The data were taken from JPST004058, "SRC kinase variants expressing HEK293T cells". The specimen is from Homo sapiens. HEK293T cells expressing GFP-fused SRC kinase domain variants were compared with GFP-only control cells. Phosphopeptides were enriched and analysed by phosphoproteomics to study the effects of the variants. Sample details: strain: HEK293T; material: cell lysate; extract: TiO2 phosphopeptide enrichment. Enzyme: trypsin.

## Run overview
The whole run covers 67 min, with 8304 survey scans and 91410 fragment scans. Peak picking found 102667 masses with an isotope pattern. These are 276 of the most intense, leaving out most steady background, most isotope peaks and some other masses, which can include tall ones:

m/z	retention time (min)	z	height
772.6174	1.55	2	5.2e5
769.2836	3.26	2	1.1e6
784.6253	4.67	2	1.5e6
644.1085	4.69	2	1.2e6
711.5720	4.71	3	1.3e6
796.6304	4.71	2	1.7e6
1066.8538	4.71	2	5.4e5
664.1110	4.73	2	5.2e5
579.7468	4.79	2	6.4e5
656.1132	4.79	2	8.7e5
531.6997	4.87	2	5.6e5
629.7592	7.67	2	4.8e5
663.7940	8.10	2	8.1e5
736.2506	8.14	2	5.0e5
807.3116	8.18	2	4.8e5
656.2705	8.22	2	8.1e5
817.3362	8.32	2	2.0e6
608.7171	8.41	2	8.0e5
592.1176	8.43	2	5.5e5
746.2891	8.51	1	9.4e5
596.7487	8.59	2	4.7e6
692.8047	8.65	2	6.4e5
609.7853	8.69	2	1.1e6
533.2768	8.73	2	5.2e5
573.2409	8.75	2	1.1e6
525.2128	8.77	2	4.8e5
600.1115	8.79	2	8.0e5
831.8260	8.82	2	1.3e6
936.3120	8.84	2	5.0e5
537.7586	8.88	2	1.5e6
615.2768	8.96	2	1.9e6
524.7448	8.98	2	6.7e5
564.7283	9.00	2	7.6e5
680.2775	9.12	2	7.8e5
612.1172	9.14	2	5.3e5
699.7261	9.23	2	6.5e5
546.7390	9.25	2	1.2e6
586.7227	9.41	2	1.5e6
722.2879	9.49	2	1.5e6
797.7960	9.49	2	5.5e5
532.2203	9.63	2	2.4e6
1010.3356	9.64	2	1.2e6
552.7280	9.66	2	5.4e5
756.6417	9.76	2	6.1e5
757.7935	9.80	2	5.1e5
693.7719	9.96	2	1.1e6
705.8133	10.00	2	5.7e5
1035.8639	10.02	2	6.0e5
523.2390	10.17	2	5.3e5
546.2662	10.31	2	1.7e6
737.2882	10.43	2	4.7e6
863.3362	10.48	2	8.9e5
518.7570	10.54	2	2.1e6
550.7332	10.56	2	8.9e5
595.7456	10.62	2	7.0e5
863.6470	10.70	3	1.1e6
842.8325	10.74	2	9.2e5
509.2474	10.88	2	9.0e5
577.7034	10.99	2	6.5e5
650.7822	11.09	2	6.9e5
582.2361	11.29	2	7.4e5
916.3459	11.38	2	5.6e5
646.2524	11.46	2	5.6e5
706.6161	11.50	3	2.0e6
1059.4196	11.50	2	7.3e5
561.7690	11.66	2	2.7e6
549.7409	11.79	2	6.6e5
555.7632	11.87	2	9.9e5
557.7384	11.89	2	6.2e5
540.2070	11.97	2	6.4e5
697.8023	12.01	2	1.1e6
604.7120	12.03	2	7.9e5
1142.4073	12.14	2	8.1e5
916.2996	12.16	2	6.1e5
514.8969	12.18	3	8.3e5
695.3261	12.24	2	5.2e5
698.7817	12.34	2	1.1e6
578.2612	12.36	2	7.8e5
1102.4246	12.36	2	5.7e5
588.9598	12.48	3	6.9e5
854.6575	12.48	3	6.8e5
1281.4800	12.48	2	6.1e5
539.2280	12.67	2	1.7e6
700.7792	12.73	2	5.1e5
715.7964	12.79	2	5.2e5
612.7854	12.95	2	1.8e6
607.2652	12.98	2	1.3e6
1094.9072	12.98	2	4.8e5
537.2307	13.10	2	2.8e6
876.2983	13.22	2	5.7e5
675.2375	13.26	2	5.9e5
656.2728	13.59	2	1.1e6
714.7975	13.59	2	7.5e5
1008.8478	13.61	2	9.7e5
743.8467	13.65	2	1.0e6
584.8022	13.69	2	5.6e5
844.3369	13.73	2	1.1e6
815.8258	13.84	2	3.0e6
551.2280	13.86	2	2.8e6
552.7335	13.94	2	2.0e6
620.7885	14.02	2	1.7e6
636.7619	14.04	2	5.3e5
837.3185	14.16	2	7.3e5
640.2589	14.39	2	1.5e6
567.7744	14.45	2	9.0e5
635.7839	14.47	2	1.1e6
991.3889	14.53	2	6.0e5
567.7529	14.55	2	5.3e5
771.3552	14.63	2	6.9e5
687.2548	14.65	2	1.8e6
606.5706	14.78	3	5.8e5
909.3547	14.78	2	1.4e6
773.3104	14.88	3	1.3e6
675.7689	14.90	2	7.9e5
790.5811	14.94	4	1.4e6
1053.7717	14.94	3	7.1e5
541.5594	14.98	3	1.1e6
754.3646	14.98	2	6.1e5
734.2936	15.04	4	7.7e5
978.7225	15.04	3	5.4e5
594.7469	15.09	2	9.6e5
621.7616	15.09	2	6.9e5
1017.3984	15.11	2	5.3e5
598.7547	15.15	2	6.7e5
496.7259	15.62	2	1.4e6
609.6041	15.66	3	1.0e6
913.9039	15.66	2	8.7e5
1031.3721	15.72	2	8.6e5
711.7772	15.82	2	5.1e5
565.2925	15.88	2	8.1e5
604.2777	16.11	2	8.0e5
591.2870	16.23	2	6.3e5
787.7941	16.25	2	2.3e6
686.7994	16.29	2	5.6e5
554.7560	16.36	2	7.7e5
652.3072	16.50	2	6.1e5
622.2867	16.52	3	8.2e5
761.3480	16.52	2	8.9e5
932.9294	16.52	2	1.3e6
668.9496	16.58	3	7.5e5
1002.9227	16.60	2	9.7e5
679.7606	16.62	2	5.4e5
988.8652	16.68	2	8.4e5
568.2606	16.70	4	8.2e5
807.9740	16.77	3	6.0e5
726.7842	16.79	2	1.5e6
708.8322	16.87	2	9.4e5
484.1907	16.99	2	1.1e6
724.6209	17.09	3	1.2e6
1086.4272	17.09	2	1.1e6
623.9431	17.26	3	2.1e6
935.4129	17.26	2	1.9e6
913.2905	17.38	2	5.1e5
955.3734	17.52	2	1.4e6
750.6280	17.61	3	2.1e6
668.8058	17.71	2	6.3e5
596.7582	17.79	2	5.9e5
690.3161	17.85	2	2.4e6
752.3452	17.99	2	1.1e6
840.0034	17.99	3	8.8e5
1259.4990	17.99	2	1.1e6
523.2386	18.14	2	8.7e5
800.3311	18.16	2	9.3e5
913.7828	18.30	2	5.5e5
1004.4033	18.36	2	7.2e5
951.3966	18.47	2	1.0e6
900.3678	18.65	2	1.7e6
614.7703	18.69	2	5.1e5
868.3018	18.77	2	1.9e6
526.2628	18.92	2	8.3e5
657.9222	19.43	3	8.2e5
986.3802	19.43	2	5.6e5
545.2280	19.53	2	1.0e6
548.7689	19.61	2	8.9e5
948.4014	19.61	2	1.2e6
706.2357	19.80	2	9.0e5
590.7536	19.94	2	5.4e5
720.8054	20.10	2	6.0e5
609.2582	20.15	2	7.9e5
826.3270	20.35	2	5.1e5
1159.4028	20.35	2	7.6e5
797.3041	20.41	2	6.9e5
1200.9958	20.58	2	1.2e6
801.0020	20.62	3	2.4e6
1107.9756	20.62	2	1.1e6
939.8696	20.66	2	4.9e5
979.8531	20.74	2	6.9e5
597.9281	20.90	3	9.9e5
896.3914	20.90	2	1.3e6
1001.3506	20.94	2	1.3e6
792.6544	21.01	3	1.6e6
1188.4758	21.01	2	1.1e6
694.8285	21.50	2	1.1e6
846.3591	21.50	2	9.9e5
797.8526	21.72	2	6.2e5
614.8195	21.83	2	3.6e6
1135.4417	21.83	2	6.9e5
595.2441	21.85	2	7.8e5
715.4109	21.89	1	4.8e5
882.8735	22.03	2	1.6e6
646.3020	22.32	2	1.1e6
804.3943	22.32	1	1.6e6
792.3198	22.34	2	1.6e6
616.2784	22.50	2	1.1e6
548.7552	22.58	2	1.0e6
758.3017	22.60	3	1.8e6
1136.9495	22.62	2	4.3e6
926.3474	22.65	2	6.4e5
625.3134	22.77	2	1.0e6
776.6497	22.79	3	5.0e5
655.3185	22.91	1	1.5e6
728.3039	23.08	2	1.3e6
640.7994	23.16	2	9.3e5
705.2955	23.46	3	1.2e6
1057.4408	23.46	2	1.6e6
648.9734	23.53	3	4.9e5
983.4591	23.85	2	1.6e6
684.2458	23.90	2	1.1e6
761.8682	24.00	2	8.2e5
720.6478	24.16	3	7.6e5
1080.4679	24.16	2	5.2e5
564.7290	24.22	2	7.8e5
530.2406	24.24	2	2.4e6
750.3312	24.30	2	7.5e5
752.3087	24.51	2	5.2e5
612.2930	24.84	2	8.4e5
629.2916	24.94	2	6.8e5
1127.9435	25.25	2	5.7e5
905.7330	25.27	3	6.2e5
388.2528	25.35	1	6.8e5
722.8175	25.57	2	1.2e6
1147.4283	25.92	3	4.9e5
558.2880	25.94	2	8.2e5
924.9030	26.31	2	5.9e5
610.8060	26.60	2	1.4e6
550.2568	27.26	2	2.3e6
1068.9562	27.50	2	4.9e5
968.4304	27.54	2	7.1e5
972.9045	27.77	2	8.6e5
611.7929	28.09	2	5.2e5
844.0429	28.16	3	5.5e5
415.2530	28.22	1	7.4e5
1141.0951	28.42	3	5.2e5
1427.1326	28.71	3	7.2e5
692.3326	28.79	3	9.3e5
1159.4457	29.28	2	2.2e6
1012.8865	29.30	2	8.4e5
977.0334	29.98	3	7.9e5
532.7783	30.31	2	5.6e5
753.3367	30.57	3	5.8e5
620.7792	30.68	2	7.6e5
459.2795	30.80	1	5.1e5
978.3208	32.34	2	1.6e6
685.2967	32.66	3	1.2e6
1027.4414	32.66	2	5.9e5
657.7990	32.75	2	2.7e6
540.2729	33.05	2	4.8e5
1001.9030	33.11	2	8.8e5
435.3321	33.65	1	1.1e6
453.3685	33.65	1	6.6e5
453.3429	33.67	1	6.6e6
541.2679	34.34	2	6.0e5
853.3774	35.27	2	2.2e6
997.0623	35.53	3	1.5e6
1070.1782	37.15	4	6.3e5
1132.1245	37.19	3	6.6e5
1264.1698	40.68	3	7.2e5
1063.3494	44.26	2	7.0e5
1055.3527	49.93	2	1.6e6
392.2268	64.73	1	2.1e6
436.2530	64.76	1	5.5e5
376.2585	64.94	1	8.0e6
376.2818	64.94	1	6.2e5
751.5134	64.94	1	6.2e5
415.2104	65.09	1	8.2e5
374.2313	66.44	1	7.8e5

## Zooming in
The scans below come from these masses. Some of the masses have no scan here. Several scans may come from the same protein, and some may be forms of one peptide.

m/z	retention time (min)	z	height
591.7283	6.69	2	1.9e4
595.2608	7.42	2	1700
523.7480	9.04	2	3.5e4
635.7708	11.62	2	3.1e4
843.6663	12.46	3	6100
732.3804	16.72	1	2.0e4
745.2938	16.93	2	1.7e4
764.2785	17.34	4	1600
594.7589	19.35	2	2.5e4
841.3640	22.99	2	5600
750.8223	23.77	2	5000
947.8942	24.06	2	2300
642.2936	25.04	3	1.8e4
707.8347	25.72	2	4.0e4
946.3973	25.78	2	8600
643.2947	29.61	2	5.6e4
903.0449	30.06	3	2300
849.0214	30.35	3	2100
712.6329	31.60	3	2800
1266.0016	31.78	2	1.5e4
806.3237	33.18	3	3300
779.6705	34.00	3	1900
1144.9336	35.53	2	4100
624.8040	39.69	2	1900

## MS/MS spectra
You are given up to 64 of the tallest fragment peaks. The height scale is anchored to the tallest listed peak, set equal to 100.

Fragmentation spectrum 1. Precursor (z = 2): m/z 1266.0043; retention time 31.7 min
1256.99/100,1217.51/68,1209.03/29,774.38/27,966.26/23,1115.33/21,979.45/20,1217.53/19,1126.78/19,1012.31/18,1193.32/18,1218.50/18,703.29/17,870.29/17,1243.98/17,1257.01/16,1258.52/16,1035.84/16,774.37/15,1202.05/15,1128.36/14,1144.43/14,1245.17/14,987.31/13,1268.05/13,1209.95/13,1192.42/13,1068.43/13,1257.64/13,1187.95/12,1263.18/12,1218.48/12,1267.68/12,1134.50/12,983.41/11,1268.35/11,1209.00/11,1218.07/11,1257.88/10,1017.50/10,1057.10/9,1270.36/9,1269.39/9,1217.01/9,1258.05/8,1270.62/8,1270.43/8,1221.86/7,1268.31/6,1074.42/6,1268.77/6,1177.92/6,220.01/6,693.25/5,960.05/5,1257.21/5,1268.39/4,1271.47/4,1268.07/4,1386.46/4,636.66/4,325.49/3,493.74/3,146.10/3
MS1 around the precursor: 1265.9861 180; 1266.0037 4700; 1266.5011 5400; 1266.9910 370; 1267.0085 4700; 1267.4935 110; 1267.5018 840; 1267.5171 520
Shortlist: {"EKEDNSS(+79.97)EEEEEIEPFPEER": "80%", "EKEDNS(+79.97)SEEEEEIEPFPEER": "5%"}
Protein: AT-rich interactive domain-containing protein 4B (ARID4B, Q4LE39)
Marked peaks, assuming the first: 1256.99 is parent-H2O(2+) | 774.38 is y6 | 703.29 is b6 | 870.29 is b7 | 1128.36 is b9 | 1217.01 is parent-H3PO4(2+) | 1386.46 is b11

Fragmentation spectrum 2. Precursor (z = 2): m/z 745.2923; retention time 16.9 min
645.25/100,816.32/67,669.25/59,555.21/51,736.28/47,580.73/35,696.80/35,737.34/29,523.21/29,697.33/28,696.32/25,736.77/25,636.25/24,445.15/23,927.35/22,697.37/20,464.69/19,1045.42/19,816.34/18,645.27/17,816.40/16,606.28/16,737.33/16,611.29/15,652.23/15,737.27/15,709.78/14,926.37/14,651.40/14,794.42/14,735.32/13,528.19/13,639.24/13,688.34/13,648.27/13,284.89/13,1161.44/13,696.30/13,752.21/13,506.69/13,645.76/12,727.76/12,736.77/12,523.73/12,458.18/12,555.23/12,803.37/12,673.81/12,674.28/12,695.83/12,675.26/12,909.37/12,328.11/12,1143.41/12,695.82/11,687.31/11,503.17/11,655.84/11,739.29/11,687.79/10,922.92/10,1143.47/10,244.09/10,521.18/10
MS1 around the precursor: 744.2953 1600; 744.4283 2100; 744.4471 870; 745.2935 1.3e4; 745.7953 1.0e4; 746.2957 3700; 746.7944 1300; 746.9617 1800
Shortlist: {"AEEDTQFNY(+79.97)HR": "99%"}
Protein: Structural maintenance of chromosomes protein 1A (SMC1A, Q14683)
Marked peaks: 645.25 is y9(2+) | 816.32 is y5 | 669.25 is y4 | 555.21 is y3 | 736.28 is parent-H2O(2+) | 580.73 is y8(2+) | 523.21 is y7(2+) | 736.77 is parent-NH3(2+) | 636.25 is y9-H2O(2+) | 445.15 is b4 | 927.35 is y6-NH3 | 1045.42 is y7 | 652.23 is y4-NH3 | 709.78 is y10(2+) | 528.19 is b5-H2O | 696.30 is parent-H3PO4(2+) | 1143.41 is y8-NH3

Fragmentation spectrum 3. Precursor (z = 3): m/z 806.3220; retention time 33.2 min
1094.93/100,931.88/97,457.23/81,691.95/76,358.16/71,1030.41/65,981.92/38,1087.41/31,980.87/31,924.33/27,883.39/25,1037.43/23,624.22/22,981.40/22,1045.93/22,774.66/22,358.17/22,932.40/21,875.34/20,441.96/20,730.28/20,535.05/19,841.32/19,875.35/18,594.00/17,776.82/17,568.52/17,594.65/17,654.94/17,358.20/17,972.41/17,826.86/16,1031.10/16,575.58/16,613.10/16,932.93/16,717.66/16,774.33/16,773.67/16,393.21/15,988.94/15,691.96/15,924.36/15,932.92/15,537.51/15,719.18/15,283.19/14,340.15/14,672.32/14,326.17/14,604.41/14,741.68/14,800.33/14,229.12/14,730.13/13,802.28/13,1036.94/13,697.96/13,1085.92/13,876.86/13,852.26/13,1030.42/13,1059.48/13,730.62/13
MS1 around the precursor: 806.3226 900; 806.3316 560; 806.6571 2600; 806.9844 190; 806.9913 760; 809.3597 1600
Shortlist: {"DIEVLSEDTDY(+79.97)EEDEVT(+79.97)KK": "35%", "DIEVLS(+79.97)EDTDY(+79.97)EEDEVTKK": "10%", "DIEVLSEDT(+79.97)DY(+79.97)EEDEVTKK": "10%", "another sequence or form": "45%"}
Protein: AT-rich interactive domain-containing protein 4B (ARID4B, Q4LE39), if the peptide is right
Marked peaks, assuming the first: 1094.93 is y17(2+) | 931.88 is y15-H3PO4(2+) | 457.23 is b4 | 358.16 is b3 | 1030.41 is y16(2+) | 980.87 is y15(2+) | 924.33 is y14(2+) | 883.39 is b8-H2O | 981.40 is y16-H3PO4(2+) | 1045.93 is y17-H3PO4(2+) | 875.35 is y14-H3PO4(2+) | 773.67 is parent-H3PO4(3+) | 340.15 is b3-H2O | 800.33 is parent-H2O(3+) | 229.12 is b2 | 1085.92 is y17-H2O(2+)

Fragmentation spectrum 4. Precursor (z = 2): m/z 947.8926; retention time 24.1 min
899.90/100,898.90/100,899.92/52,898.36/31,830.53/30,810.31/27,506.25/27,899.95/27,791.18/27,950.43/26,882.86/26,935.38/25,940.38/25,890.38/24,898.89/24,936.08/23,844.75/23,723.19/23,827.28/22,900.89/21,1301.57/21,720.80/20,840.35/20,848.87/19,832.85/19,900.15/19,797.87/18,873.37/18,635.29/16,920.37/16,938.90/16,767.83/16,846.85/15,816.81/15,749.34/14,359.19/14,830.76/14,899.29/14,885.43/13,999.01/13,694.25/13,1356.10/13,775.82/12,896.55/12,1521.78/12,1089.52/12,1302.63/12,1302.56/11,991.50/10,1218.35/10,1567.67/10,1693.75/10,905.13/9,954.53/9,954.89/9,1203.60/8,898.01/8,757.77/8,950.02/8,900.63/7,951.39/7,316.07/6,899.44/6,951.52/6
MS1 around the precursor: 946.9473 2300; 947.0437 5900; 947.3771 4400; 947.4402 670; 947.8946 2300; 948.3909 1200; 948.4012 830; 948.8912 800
Shortlist: {"MADFESGS(+79.97)IKNEEETK": "65%", "MADFES(+79.97)GSIKNEEETK": "20%"}
Protein: Teashirt homolog 3 (TSHZ3, Q63HK5)
Marked peaks, assuming the first: 898.90 is parent-H3PO4(2+) | 506.25 is y4 | 1301.57 is y11 | 797.87 is y14-H3PO4(2+) | 873.37 is y15-H2O(2+) | 635.29 is y5 | 938.90 is parent-H2O(2+) | 749.34 is y6 | 359.19 is y3-H2O | 1203.60 is y11-H3PO4

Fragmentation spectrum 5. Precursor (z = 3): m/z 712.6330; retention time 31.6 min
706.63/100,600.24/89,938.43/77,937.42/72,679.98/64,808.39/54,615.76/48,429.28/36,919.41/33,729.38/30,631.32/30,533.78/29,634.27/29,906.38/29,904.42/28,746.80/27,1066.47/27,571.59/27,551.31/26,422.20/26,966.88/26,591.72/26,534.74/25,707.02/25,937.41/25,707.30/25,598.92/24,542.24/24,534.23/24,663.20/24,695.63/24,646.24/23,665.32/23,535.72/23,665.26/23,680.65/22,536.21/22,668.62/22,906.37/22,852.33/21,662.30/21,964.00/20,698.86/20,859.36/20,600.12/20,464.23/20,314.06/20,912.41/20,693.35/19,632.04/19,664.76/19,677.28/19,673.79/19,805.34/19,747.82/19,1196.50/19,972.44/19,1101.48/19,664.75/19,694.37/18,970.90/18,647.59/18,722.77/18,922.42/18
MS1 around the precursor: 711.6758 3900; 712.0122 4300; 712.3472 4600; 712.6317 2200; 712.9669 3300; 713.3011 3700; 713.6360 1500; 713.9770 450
Shortlist: {"PYRIES(+79.97)DEEEDFENVGK": "70%", "PY(+79.97)RIESDEEEDFENVGK": "5%", "another sequence or form": "25%"}
Protein: Remodeling and spacing factor 1 (RSF1, Q96T23), if the peptide is right
Marked peaks, assuming the first: 706.63 is parent-H2O(3+) | 600.24 is b9(2+) | 938.43 is y8 13C | 937.42 is y8 | 679.98 is parent-H3PO4(3+) | 808.39 is y7 | 615.76 is b10-H3PO4(2+) | 919.41 is y8-H2O | 1066.47 is y9 | 422.20 is b7-H3PO4(2+) | 966.88 is b15(2+) | 591.72 is b9-NH3(2+) | 535.72 is b8(2+) | 665.26 is b10(2+) 13C | 693.35 is y6 | 664.76 is b10(2+) | 972.44 is b8-H3PO4 | 1101.48 is b9-H3PO4

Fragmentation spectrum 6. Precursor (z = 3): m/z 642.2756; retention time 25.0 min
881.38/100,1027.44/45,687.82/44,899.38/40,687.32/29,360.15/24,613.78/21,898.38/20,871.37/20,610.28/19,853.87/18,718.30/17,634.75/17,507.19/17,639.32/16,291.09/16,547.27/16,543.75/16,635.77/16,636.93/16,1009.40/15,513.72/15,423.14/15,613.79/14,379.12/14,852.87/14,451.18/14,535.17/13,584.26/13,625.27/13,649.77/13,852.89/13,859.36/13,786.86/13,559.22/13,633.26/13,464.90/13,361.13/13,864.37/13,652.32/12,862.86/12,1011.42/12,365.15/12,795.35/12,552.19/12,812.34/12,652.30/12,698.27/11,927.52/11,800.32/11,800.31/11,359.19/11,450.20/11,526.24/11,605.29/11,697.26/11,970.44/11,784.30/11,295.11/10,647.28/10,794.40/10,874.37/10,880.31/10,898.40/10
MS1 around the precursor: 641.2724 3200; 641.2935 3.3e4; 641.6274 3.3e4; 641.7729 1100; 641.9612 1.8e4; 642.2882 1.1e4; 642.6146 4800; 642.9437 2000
Shortlist: unassigned

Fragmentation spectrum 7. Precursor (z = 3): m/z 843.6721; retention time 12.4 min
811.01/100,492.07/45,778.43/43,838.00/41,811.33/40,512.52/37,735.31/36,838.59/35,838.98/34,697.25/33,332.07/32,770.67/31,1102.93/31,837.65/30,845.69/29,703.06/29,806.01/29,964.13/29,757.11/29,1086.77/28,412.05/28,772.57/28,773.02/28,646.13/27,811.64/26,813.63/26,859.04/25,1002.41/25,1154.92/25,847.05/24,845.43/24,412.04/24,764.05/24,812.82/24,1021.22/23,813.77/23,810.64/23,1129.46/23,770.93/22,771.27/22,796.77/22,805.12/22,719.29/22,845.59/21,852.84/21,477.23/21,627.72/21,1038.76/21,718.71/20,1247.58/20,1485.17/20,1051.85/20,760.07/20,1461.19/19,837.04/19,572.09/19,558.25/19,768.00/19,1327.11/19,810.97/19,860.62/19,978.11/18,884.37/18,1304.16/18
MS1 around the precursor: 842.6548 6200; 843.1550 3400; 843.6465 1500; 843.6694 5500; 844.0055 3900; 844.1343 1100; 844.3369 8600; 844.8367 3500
Shortlist: no confident match

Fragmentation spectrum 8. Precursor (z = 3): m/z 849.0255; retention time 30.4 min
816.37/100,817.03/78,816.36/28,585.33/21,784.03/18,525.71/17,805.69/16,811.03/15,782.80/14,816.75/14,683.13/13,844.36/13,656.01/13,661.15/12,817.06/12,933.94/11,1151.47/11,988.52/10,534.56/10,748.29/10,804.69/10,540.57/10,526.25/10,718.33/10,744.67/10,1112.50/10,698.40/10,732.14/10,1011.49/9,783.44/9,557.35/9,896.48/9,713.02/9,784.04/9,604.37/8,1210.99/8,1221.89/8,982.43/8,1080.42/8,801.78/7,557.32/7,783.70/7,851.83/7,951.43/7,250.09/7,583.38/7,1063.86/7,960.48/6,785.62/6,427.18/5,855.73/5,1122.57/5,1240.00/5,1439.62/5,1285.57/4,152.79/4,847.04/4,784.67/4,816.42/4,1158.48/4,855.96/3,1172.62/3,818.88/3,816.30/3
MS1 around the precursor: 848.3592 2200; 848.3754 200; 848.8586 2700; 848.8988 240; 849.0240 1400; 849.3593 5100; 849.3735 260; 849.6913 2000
Shortlist: {"KDIEVLS(+79.97)EDTDY(+79.97)EEDEVTKK": "65%", "KDIEVLSEDT(+79.97)DY(+79.97)EEDEVTKK": "15%", "another sequence or form": "20%"}
Protein: AT-rich interactive domain-containing protein 4B (ARID4B, Q4LE39)
Marked peaks, assuming the first: 816.36 is parent-H3PO4(3+) | 585.33 is b5 | 1151.47 is y18(2+) | 698.40 is b6 | 1011.49 is b9-H3PO4 | 896.48 is b8-H3PO4 | 604.37 is y5

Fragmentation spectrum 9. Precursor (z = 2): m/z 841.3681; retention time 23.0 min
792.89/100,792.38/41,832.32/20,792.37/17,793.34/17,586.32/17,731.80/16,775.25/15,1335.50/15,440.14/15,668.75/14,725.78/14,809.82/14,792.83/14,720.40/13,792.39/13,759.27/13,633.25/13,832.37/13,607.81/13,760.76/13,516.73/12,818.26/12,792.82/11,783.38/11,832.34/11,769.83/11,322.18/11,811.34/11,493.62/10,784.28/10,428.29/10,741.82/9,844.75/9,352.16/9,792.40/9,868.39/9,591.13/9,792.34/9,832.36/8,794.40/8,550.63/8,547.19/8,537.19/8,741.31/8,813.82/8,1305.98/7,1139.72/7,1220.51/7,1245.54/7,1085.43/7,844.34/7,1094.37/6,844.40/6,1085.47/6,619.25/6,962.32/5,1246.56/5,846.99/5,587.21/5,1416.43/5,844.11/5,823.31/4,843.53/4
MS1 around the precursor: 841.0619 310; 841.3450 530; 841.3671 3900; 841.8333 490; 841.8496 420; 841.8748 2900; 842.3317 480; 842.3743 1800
Shortlist: {"RLS(+79.97)SSESEESYLSK": "35%", "RLSSS(+79.97)ESEESYLSK": "10%", "RLSS(+79.97)SESEESYLSK": "10%", "RLSSSES(+79.97)EESYLSK": "5%", "another sequence or form": "40%"}
Protein: Remodeling and spacing factor 1 (RSF1, Q96T23), if the peptide is right
Marked peaks, assuming the first: 792.38 is parent-H3PO4(2+) | 1335.50 is b11 | 832.36 is parent-H2O(2+) | 1245.54 is y11 | 1085.43 is b9

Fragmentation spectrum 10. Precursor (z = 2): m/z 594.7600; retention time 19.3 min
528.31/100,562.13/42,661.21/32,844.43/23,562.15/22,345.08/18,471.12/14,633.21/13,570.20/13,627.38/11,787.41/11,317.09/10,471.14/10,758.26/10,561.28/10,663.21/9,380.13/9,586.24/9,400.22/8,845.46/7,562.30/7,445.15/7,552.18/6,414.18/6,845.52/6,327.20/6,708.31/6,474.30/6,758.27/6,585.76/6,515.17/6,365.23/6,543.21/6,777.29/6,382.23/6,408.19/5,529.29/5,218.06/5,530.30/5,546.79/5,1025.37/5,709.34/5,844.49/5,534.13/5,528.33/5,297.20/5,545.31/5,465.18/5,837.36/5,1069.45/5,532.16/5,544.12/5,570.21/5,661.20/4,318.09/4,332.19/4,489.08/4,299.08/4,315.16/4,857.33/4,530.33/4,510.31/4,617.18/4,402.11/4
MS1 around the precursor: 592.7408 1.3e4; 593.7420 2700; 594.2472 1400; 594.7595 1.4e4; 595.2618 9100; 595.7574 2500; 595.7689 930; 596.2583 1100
Shortlist: {"TY(+79.97)GC(+57.02)VPVANK": "99%"}
Protein: Sperm-associated antigen 7 (SPAG7, O75391)
Marked peaks: 528.31 is y5 | 562.13 is b4 | 661.21 is b5 | 844.43 is y8 | 345.08 is b2 | 633.21 is a5 | 627.38 is y6 | 787.41 is y7 | 317.09 is a2 | 758.26 is b6 | 586.24 is parent-NH3(2+) | 414.18 is internal-GC(+57.02)VP | 585.76 is parent-H2O(2+) | 218.06 is internal-GC(+57.02) | 1025.37 is b9-NH3 | 544.12 is b4-H2O | 332.19 is y3 | 315.16 is y3-NH3 | 857.33 is b7 | 402.11 is b3

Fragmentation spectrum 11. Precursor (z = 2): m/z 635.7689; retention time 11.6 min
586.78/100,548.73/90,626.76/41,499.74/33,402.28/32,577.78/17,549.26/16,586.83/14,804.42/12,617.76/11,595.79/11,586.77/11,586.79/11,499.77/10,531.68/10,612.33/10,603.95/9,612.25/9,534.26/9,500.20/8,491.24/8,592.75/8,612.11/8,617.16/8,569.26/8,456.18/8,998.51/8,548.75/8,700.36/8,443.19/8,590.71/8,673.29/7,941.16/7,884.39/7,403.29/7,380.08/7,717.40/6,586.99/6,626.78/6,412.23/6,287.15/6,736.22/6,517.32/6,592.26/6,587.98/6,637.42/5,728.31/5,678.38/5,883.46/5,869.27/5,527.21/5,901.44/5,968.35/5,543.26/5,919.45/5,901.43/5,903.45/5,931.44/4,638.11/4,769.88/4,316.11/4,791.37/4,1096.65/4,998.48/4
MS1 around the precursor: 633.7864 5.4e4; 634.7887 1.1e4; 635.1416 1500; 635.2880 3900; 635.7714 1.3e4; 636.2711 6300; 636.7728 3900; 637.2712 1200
Shortlist: {"SSPDS(+79.97)AEDVRK": "85%", "SS(+79.97)PDSAEDVRK": "10%"}
Protein: Alpha-2-HS-glycoprotein (AHSG, P12763, Bos taurus), a common contaminant
Marked peaks, assuming the first: 586.78 is parent-H3PO4(2+) | 548.73 is y9(2+) | 626.76 is parent-H2O(2+) | 499.74 is y9-H3PO4(2+) | 402.28 is y3 | 500.20 is y8(2+) | 592.75 is y10(2+) 13C | 456.18 is b5-H3PO4 | 700.36 is y6-NH3 | 884.39 is y7 | 380.08 is internal-PDS(+79.97) | 717.40 is y6 | 736.22 is b7-H2O | 592.26 is y10(2+) | 869.27 is b8 | 527.21 is b6-H3PO4 | 901.44 is y8-H3PO4 | 543.26 is y10-H3PO4(2+) | 998.48 is y9-H3PO4

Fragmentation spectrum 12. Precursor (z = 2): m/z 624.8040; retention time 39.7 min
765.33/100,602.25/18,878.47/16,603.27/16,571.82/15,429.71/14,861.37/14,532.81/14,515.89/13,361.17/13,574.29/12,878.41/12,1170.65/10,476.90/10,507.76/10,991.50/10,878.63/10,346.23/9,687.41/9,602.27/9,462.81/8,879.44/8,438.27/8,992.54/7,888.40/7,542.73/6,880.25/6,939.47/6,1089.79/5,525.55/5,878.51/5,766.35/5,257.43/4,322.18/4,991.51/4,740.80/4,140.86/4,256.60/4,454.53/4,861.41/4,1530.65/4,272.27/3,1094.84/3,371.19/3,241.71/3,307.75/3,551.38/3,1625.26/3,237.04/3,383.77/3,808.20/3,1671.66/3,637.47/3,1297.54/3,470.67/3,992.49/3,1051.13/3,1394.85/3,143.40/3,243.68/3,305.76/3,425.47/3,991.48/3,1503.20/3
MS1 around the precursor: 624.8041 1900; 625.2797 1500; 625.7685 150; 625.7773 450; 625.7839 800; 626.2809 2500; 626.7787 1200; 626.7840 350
Shortlist: {"EQLLYLY(+79.97)AR": "80%", "another sequence or form": "20%"}
Protein: Acyl-CoA-binding domain-containing protein 6 (ACBD6, Q9BR61), if the peptide is right
Marked peaks: 765.33 is y5 | 861.37 is y6-NH3 | 878.41 is y6 | 991.50 is y7 | 602.27 is y4 | 371.19 is b3

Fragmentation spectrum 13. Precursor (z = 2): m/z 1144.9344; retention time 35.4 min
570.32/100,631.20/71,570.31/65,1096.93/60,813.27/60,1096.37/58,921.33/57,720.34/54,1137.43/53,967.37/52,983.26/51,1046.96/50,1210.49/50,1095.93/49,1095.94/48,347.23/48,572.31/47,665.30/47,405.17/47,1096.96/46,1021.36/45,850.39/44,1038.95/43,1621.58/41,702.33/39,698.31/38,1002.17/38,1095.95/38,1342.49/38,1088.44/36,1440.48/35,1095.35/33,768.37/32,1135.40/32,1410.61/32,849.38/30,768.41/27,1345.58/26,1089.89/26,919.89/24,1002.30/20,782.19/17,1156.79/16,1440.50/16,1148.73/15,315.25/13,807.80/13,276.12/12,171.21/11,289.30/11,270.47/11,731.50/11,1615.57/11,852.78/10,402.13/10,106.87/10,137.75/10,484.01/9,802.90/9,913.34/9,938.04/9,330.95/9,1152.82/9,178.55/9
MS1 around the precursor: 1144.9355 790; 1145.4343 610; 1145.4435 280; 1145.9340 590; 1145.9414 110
Shortlist: {"DIEVLS(+79.97)EDT(+79.97)DYEEDEVTK": "60%", "DIEVLS(+79.97)EDTDY(+79.97)EEDEVTK": "15%", "DIEVLSEDT(+79.97)DY(+79.97)EEDEVTK": "15%"}
Protein: AT-rich interactive domain-containing protein 4B (ARID4B, Q4LE39)
Marked peaks, assuming the first: 570.32 is b5 | 720.34 is y6 | 1210.49 is y10-H3PO4 | 1095.94 is parent-H3PO4(2+) | 347.23 is y3 | 1621.58 is y13-H3PO4 | 702.33 is y6-H2O | 1342.49 is b11-H3PO4 | 1440.48 is b11 | 768.37 is b7-H3PO4 | 849.38 is y7

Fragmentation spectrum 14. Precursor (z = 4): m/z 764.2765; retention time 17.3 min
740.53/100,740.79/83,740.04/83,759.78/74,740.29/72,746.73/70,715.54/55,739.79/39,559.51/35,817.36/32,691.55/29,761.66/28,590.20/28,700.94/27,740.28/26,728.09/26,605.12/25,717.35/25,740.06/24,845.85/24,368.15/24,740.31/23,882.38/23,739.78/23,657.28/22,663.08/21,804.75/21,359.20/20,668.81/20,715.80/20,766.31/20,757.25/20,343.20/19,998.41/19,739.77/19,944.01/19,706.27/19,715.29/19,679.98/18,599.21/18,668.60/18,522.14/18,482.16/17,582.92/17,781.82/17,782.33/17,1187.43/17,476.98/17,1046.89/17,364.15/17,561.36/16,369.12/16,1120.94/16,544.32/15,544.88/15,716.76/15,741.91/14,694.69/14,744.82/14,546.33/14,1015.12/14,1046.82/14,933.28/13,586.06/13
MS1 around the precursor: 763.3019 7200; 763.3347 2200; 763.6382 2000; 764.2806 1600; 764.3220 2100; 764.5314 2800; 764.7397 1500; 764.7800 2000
Shortlist: no peptide assigned

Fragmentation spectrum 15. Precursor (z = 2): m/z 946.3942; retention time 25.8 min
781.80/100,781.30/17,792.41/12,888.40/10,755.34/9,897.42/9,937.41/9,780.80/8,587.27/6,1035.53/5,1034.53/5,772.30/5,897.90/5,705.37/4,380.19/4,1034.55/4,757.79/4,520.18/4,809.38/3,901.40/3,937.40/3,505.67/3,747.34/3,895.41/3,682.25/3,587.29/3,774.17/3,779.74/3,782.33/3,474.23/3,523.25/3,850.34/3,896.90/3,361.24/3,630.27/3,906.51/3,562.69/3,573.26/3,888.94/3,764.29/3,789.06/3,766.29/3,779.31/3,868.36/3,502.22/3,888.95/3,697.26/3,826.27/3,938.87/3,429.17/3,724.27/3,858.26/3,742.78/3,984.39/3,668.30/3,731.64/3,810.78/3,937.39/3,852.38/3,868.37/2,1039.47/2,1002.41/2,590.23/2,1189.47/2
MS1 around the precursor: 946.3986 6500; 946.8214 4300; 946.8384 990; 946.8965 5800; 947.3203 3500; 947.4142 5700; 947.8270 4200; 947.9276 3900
Shortlist: {"GTNSS(+79.97)DSEELSAGESITK": "35%", "GTNS(+79.97)SDSEELSAGESITK": "25%", "GTNSSDS(+79.97)EELSAGESITK": "20%", "GT(+79.97)NSSDSEELSAGESITK": "5%"}
Protein: AT-rich interactive domain-containing protein 4B (ARID4B, Q4LE39)
Marked peaks, assuming the first: 792.41 is y8 | 1035.53 is y10 13C | 1034.53 is y10 | 705.37 is y7 | 361.24 is y3 | 429.17 is b5-H3PO4

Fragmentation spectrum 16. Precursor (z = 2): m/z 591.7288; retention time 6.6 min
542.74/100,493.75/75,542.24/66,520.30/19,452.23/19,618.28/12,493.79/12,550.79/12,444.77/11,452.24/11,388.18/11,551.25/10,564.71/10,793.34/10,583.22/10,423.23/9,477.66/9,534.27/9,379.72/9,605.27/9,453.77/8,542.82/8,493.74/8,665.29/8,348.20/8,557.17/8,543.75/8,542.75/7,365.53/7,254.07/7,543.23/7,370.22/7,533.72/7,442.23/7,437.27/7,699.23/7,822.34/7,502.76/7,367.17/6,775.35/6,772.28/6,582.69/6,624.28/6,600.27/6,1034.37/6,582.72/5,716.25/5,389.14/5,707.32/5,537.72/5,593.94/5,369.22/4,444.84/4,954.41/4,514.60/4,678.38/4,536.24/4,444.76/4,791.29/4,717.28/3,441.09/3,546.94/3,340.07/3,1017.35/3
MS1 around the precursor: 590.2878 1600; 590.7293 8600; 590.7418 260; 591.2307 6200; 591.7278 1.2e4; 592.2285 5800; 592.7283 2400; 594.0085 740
Shortlist: none found

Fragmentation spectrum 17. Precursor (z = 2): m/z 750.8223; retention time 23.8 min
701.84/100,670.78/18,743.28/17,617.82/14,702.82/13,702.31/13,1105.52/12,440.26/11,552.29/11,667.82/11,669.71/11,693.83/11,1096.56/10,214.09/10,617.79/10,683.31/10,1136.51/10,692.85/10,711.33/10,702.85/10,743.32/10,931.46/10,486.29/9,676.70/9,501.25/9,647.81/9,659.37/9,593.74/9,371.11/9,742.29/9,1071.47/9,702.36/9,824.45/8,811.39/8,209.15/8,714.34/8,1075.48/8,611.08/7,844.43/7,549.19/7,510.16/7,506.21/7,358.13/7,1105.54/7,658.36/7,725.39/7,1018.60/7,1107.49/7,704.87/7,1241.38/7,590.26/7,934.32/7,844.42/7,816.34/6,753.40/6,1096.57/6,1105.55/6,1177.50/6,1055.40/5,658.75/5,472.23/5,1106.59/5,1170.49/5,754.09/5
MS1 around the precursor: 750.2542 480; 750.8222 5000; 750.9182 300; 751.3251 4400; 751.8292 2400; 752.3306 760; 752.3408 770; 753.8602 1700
Shortlist: {"S(+79.97)VESSSGEAFHVGK": "90%"}
Protein: Alpha-2-HS-glycoprotein (AHSG, P12763, Bos taurus), a common contaminant
Marked peaks: 701.84 is parent-H3PO4(2+) | 440.26 is y4 | 617.79 is y12(2+) | 931.46 is y9 | 844.43 is y8 | 1105.54 is y11 | 658.36 is y6 | 816.34 is b9-H3PO4

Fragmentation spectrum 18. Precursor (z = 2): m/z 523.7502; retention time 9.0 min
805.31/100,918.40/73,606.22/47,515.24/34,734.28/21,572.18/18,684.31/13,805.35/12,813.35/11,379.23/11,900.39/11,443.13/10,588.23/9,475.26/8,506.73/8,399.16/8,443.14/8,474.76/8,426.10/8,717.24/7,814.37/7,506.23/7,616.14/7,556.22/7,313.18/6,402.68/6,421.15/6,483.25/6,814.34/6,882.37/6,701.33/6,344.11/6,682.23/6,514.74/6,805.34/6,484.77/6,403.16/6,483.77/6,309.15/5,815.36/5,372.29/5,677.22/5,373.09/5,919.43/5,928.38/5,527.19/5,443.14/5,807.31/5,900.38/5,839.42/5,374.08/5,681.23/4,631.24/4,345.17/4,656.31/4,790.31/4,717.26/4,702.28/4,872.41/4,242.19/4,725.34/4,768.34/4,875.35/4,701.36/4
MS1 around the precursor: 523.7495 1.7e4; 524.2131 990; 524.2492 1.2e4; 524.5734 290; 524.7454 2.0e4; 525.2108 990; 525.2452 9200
Shortlist: {"KLAQEY(+79.97)SK": "99%"}
Protein: Protein phosphatase 1 regulatory subunit 21 (PPP1R21, Q6ZMI0)
Marked peaks: 805.31 is y6 | 918.40 is y7 | 606.22 is y4 | 515.24 is parent-NH3(2+) | 734.28 is y5 | 813.35 is b6 | 900.39 is b7 | 475.26 is parent-H3PO4(2+) 13C | 474.76 is parent-H3PO4(2+) | 882.37 is b7-H2O | 514.74 is parent-H2O(2+) | 403.16 is y6(2+) | 717.26 is y5-NH3 | 242.19 is b2

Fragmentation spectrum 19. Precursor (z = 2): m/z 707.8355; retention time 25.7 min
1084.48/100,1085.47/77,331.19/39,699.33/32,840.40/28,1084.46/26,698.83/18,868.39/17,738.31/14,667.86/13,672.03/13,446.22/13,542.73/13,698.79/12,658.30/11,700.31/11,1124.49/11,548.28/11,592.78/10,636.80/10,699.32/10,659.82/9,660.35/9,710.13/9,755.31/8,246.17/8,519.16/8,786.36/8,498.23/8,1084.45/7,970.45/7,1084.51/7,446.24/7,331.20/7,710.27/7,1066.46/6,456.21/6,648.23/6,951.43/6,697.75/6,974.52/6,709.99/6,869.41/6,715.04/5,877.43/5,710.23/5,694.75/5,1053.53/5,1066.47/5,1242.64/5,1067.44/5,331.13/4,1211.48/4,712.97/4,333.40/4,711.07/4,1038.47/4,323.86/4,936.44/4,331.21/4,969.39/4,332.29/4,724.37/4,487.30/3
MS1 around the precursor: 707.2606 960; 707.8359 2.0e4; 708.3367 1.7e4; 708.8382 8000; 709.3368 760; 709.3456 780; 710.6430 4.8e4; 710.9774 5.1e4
Shortlist: no peptide assigned

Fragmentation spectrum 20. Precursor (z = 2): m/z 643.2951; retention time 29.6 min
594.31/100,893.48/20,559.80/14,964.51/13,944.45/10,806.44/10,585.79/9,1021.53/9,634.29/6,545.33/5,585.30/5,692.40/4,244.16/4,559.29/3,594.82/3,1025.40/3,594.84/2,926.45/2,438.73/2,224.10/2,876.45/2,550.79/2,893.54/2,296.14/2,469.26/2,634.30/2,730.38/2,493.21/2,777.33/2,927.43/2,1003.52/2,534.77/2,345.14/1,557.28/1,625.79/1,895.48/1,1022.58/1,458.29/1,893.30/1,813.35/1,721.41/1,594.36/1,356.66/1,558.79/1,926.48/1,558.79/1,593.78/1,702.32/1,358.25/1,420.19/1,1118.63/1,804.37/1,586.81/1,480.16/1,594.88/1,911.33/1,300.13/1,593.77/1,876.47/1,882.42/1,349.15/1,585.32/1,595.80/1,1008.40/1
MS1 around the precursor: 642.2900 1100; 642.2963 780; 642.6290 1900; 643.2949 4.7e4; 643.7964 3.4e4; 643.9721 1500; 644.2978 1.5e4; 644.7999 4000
Shortlist: {"S(+79.97)PGASNFSTLPK": "99%"}
Protein: Ubiquitin carboxyl-terminal hydrolase 15 (USP15, Q9Y4E8)
Marked peaks: 594.31 is parent-H3PO4(2+) | 893.48 is y8 | 559.80 is y11(2+) | 964.51 is y9 | 944.45 is b10-H3PO4 | 806.44 is y7 | 1021.53 is y10 | 634.29 is parent-H2O(2+) | 545.33 is y5 | 692.40 is y6 | 244.16 is y2 | 1025.40 is b10-NH3 | 438.73 is y8-NH3(2+) | 224.10 is b3-H3PO4 | 876.45 is y8-NH3 | 550.79 is y11-H2O(2+) | 1003.52 is y10-H2O | 458.29 is y4 | 420.19 is internal-ASNF | 911.33 is b9-H2O | 349.15 is internal-SNF

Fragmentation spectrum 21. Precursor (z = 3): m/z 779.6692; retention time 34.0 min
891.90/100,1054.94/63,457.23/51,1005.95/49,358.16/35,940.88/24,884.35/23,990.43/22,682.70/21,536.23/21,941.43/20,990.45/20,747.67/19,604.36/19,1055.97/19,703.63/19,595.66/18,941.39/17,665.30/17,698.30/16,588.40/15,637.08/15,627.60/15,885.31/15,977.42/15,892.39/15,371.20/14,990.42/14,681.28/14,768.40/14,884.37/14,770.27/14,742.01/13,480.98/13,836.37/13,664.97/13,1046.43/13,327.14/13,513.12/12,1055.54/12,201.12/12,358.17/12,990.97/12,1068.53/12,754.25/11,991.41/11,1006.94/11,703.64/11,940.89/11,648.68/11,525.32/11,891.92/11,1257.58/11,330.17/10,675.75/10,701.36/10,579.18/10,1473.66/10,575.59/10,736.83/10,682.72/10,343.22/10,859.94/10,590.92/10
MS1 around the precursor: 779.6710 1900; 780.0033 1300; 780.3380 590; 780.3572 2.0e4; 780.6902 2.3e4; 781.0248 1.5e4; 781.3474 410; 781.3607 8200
Shortlist: {"DIEVLS(+79.97)EDTDYEEDEVTKK": "35%", "DIEVLSEDT(+79.97)DYEEDEVTKK": "20%", "DIEVLSEDTDY(+79.97)EEDEVTKK": "20%", "DIEVLSEDTDYEEDEVT(+79.97)KK": "15%"}
Protein: AT-rich interactive domain-containing protein 4B (ARID4B, Q4LE39)
Marked peaks, assuming the first: 891.90 is y15-H3PO4(2+) | 1054.94 is y17(2+) | 457.23 is b4 | 1005.95 is y17-H3PO4(2+) | 358.16 is b3 | 884.35 is y14(2+) | 941.43 is y16-H3PO4(2+) | 604.36 is y5 | 703.63 is y17(3+) | 941.39 is y15(2+) 13C | 990.42 is y16(2+) | 1046.43 is y17-NH3(2+) | 513.12 is internal-S(+79.97)EDT | 201.12 is a2 | 940.89 is y15(2+) | 330.17 is a3

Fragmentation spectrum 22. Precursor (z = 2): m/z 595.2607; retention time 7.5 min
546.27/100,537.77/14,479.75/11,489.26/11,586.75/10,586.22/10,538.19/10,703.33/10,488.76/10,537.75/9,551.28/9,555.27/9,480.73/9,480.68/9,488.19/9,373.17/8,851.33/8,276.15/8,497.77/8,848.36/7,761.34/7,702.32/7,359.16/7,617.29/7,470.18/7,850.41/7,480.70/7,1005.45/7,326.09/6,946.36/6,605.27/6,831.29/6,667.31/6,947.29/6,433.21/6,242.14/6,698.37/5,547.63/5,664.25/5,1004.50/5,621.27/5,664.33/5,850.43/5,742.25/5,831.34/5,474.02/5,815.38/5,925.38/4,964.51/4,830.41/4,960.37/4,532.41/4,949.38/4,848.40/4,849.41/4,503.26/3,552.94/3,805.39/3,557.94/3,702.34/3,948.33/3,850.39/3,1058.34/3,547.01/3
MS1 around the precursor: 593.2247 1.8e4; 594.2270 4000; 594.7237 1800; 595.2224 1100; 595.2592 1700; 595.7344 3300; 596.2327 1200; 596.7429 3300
Shortlist: {"DKDEKYS(+79.97)PK": "90%", "DKDEKY(+79.97)SPK": "10%"}
Protein: AT-rich interactive domain-containing protein 4B (ARID4B, Q4LE39)
Marked peaks, assuming the first: 546.27 is parent-H3PO4(2+) | 489.26 is y8-H3PO4(2+) 13C | 586.75 is parent-NH3(2+) | 488.76 is y8-H3PO4(2+) | 537.75 is y8(2+) | 488.19 is b4 | 373.17 is internal-KDE | 761.34 is b6-H2O | 702.32 is y5 | 359.16 is b3 | 470.18 is b4-H2O | 946.36 is b7 | 848.40 is y7-H3PO4 | 849.41 is y7-H3PO4 13C

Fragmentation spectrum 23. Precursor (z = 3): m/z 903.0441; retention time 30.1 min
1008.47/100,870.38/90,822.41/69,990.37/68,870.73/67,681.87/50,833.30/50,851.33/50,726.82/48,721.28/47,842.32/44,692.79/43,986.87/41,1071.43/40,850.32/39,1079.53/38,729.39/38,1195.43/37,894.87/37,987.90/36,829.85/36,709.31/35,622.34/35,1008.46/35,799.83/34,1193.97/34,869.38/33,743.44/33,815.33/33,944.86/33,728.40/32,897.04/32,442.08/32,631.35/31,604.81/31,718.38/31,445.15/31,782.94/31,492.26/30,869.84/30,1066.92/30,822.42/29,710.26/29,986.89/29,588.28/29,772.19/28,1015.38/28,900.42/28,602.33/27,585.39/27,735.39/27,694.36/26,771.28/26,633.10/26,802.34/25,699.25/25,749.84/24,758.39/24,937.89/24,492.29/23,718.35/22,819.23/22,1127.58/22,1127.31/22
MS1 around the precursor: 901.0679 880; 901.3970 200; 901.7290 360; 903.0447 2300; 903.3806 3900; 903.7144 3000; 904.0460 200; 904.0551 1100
Shortlist: {"KQETAAVC(+57.02)GET(+79.97)DEEAGESGGEGIFR": "75%", "KQET(+79.97)AAVC(+57.02)GETDEEAGESGGEGIFR": "15%"}
Protein: Proline-rich protein 12 (PRR12, Q9ULL5)
Marked peaks, assuming the first: 1008.47 is y10 | 870.38 is parent-H3PO4(3+) | 822.41 is y8 | 990.37 is y18(2+) | 726.82 is y14(2+) | 986.87 is b18(2+) | 850.32 is b15(2+) | 1079.53 is y11 | 829.85 is b16-H3PO4(2+) | 728.40 is b7 | 897.04 is parent-H2O(3+) | 869.84 is b16-H2O(2+) | 1066.92 is y20-NH3(2+) | 1015.38 is b19(2+) | 735.39 is y7 | 937.89 is b18-H3PO4(2+) | 492.29 is y4 | 718.35 is y7-NH3

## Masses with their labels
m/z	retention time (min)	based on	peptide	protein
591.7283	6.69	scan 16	not assigned	-
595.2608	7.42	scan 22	DKDEKYS(+79.97)PK (site uncertain)	ARID4B
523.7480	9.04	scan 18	KLAQEY(+79.97)SK	PPP1R21
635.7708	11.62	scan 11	SSPDS(+79.97)AEDVRK (site uncertain)	AHSG of Bos taurus, a contaminant
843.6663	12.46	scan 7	not assigned	-
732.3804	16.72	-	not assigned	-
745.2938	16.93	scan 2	AEEDTQFNY(+79.97)HR	SMC1A
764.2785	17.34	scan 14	not assigned	-
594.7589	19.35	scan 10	TY(+79.97)GC(+57.02)VPVANK	SPAG7
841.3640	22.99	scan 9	RLS(+79.97)SSESEESYLSK (only a guess)	RSF1, if the peptide is right
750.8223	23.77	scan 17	S(+79.97)VESSSGEAFHVGK	AHSG of Bos taurus, a contaminant
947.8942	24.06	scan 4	MADFESGS(+79.97)IKNEEETK (site uncertain)	TSHZ3
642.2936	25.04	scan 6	not assigned	-
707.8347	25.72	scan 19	not assigned	-
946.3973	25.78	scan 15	GTNSS(+79.97)DSEELSAGESITK (site uncertain)	ARID4B
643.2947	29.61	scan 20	S(+79.97)PGASNFSTLPK	USP15
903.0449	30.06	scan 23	KQETAAVC(+57.02)GET(+79.97)DEEAGESGGEGIFR (site uncertain)	PRR12
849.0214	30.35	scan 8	KDIEVLS(+79.97)EDTDY(+79.97)EEDEVTKK (site uncertain)	ARID4B
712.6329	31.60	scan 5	PYRIES(+79.97)DEEEDFENVGK (uncertain)	RSF1, if the peptide is right
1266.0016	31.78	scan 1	EKEDNSS(+79.97)EEEEEIEPFPEER (site uncertain)	ARID4B
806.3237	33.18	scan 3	DIEVLSEDTDY(+79.97)EEDEVT(+79.97)KK (only a guess)	ARID4B, if the peptide is right
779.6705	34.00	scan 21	DIEVLS(+79.97)EDTDYEEDEVTKK (site uncertain)	ARID4B
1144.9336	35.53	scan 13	DIEVLS(+79.97)EDT(+79.97)DYEEDEVTK (site uncertain)	ARID4B
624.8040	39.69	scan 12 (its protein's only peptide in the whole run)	EQLLYLY(+79.97)AR (uncertain)	ACBD6, if the peptide is right (rests on one peptide)

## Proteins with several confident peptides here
- Scans 1, 8, 13, 15, 21 and 22: 6 peptides of AT-rich interactive domain-containing protein 4B (ARID4B, Q4LE39). These scans cover residues 290-309, 650-658, 784-803 and 1149-1166 of its 1312 residues. Scan 3 may belong here too.
- Scans 11 and 17: 2 peptides of Alpha-2-HS-glycoprotein (AHSG, P12763, Bos taurus), a common contaminant. These scans cover residues 134-144 and 320-333 of its 359 residues.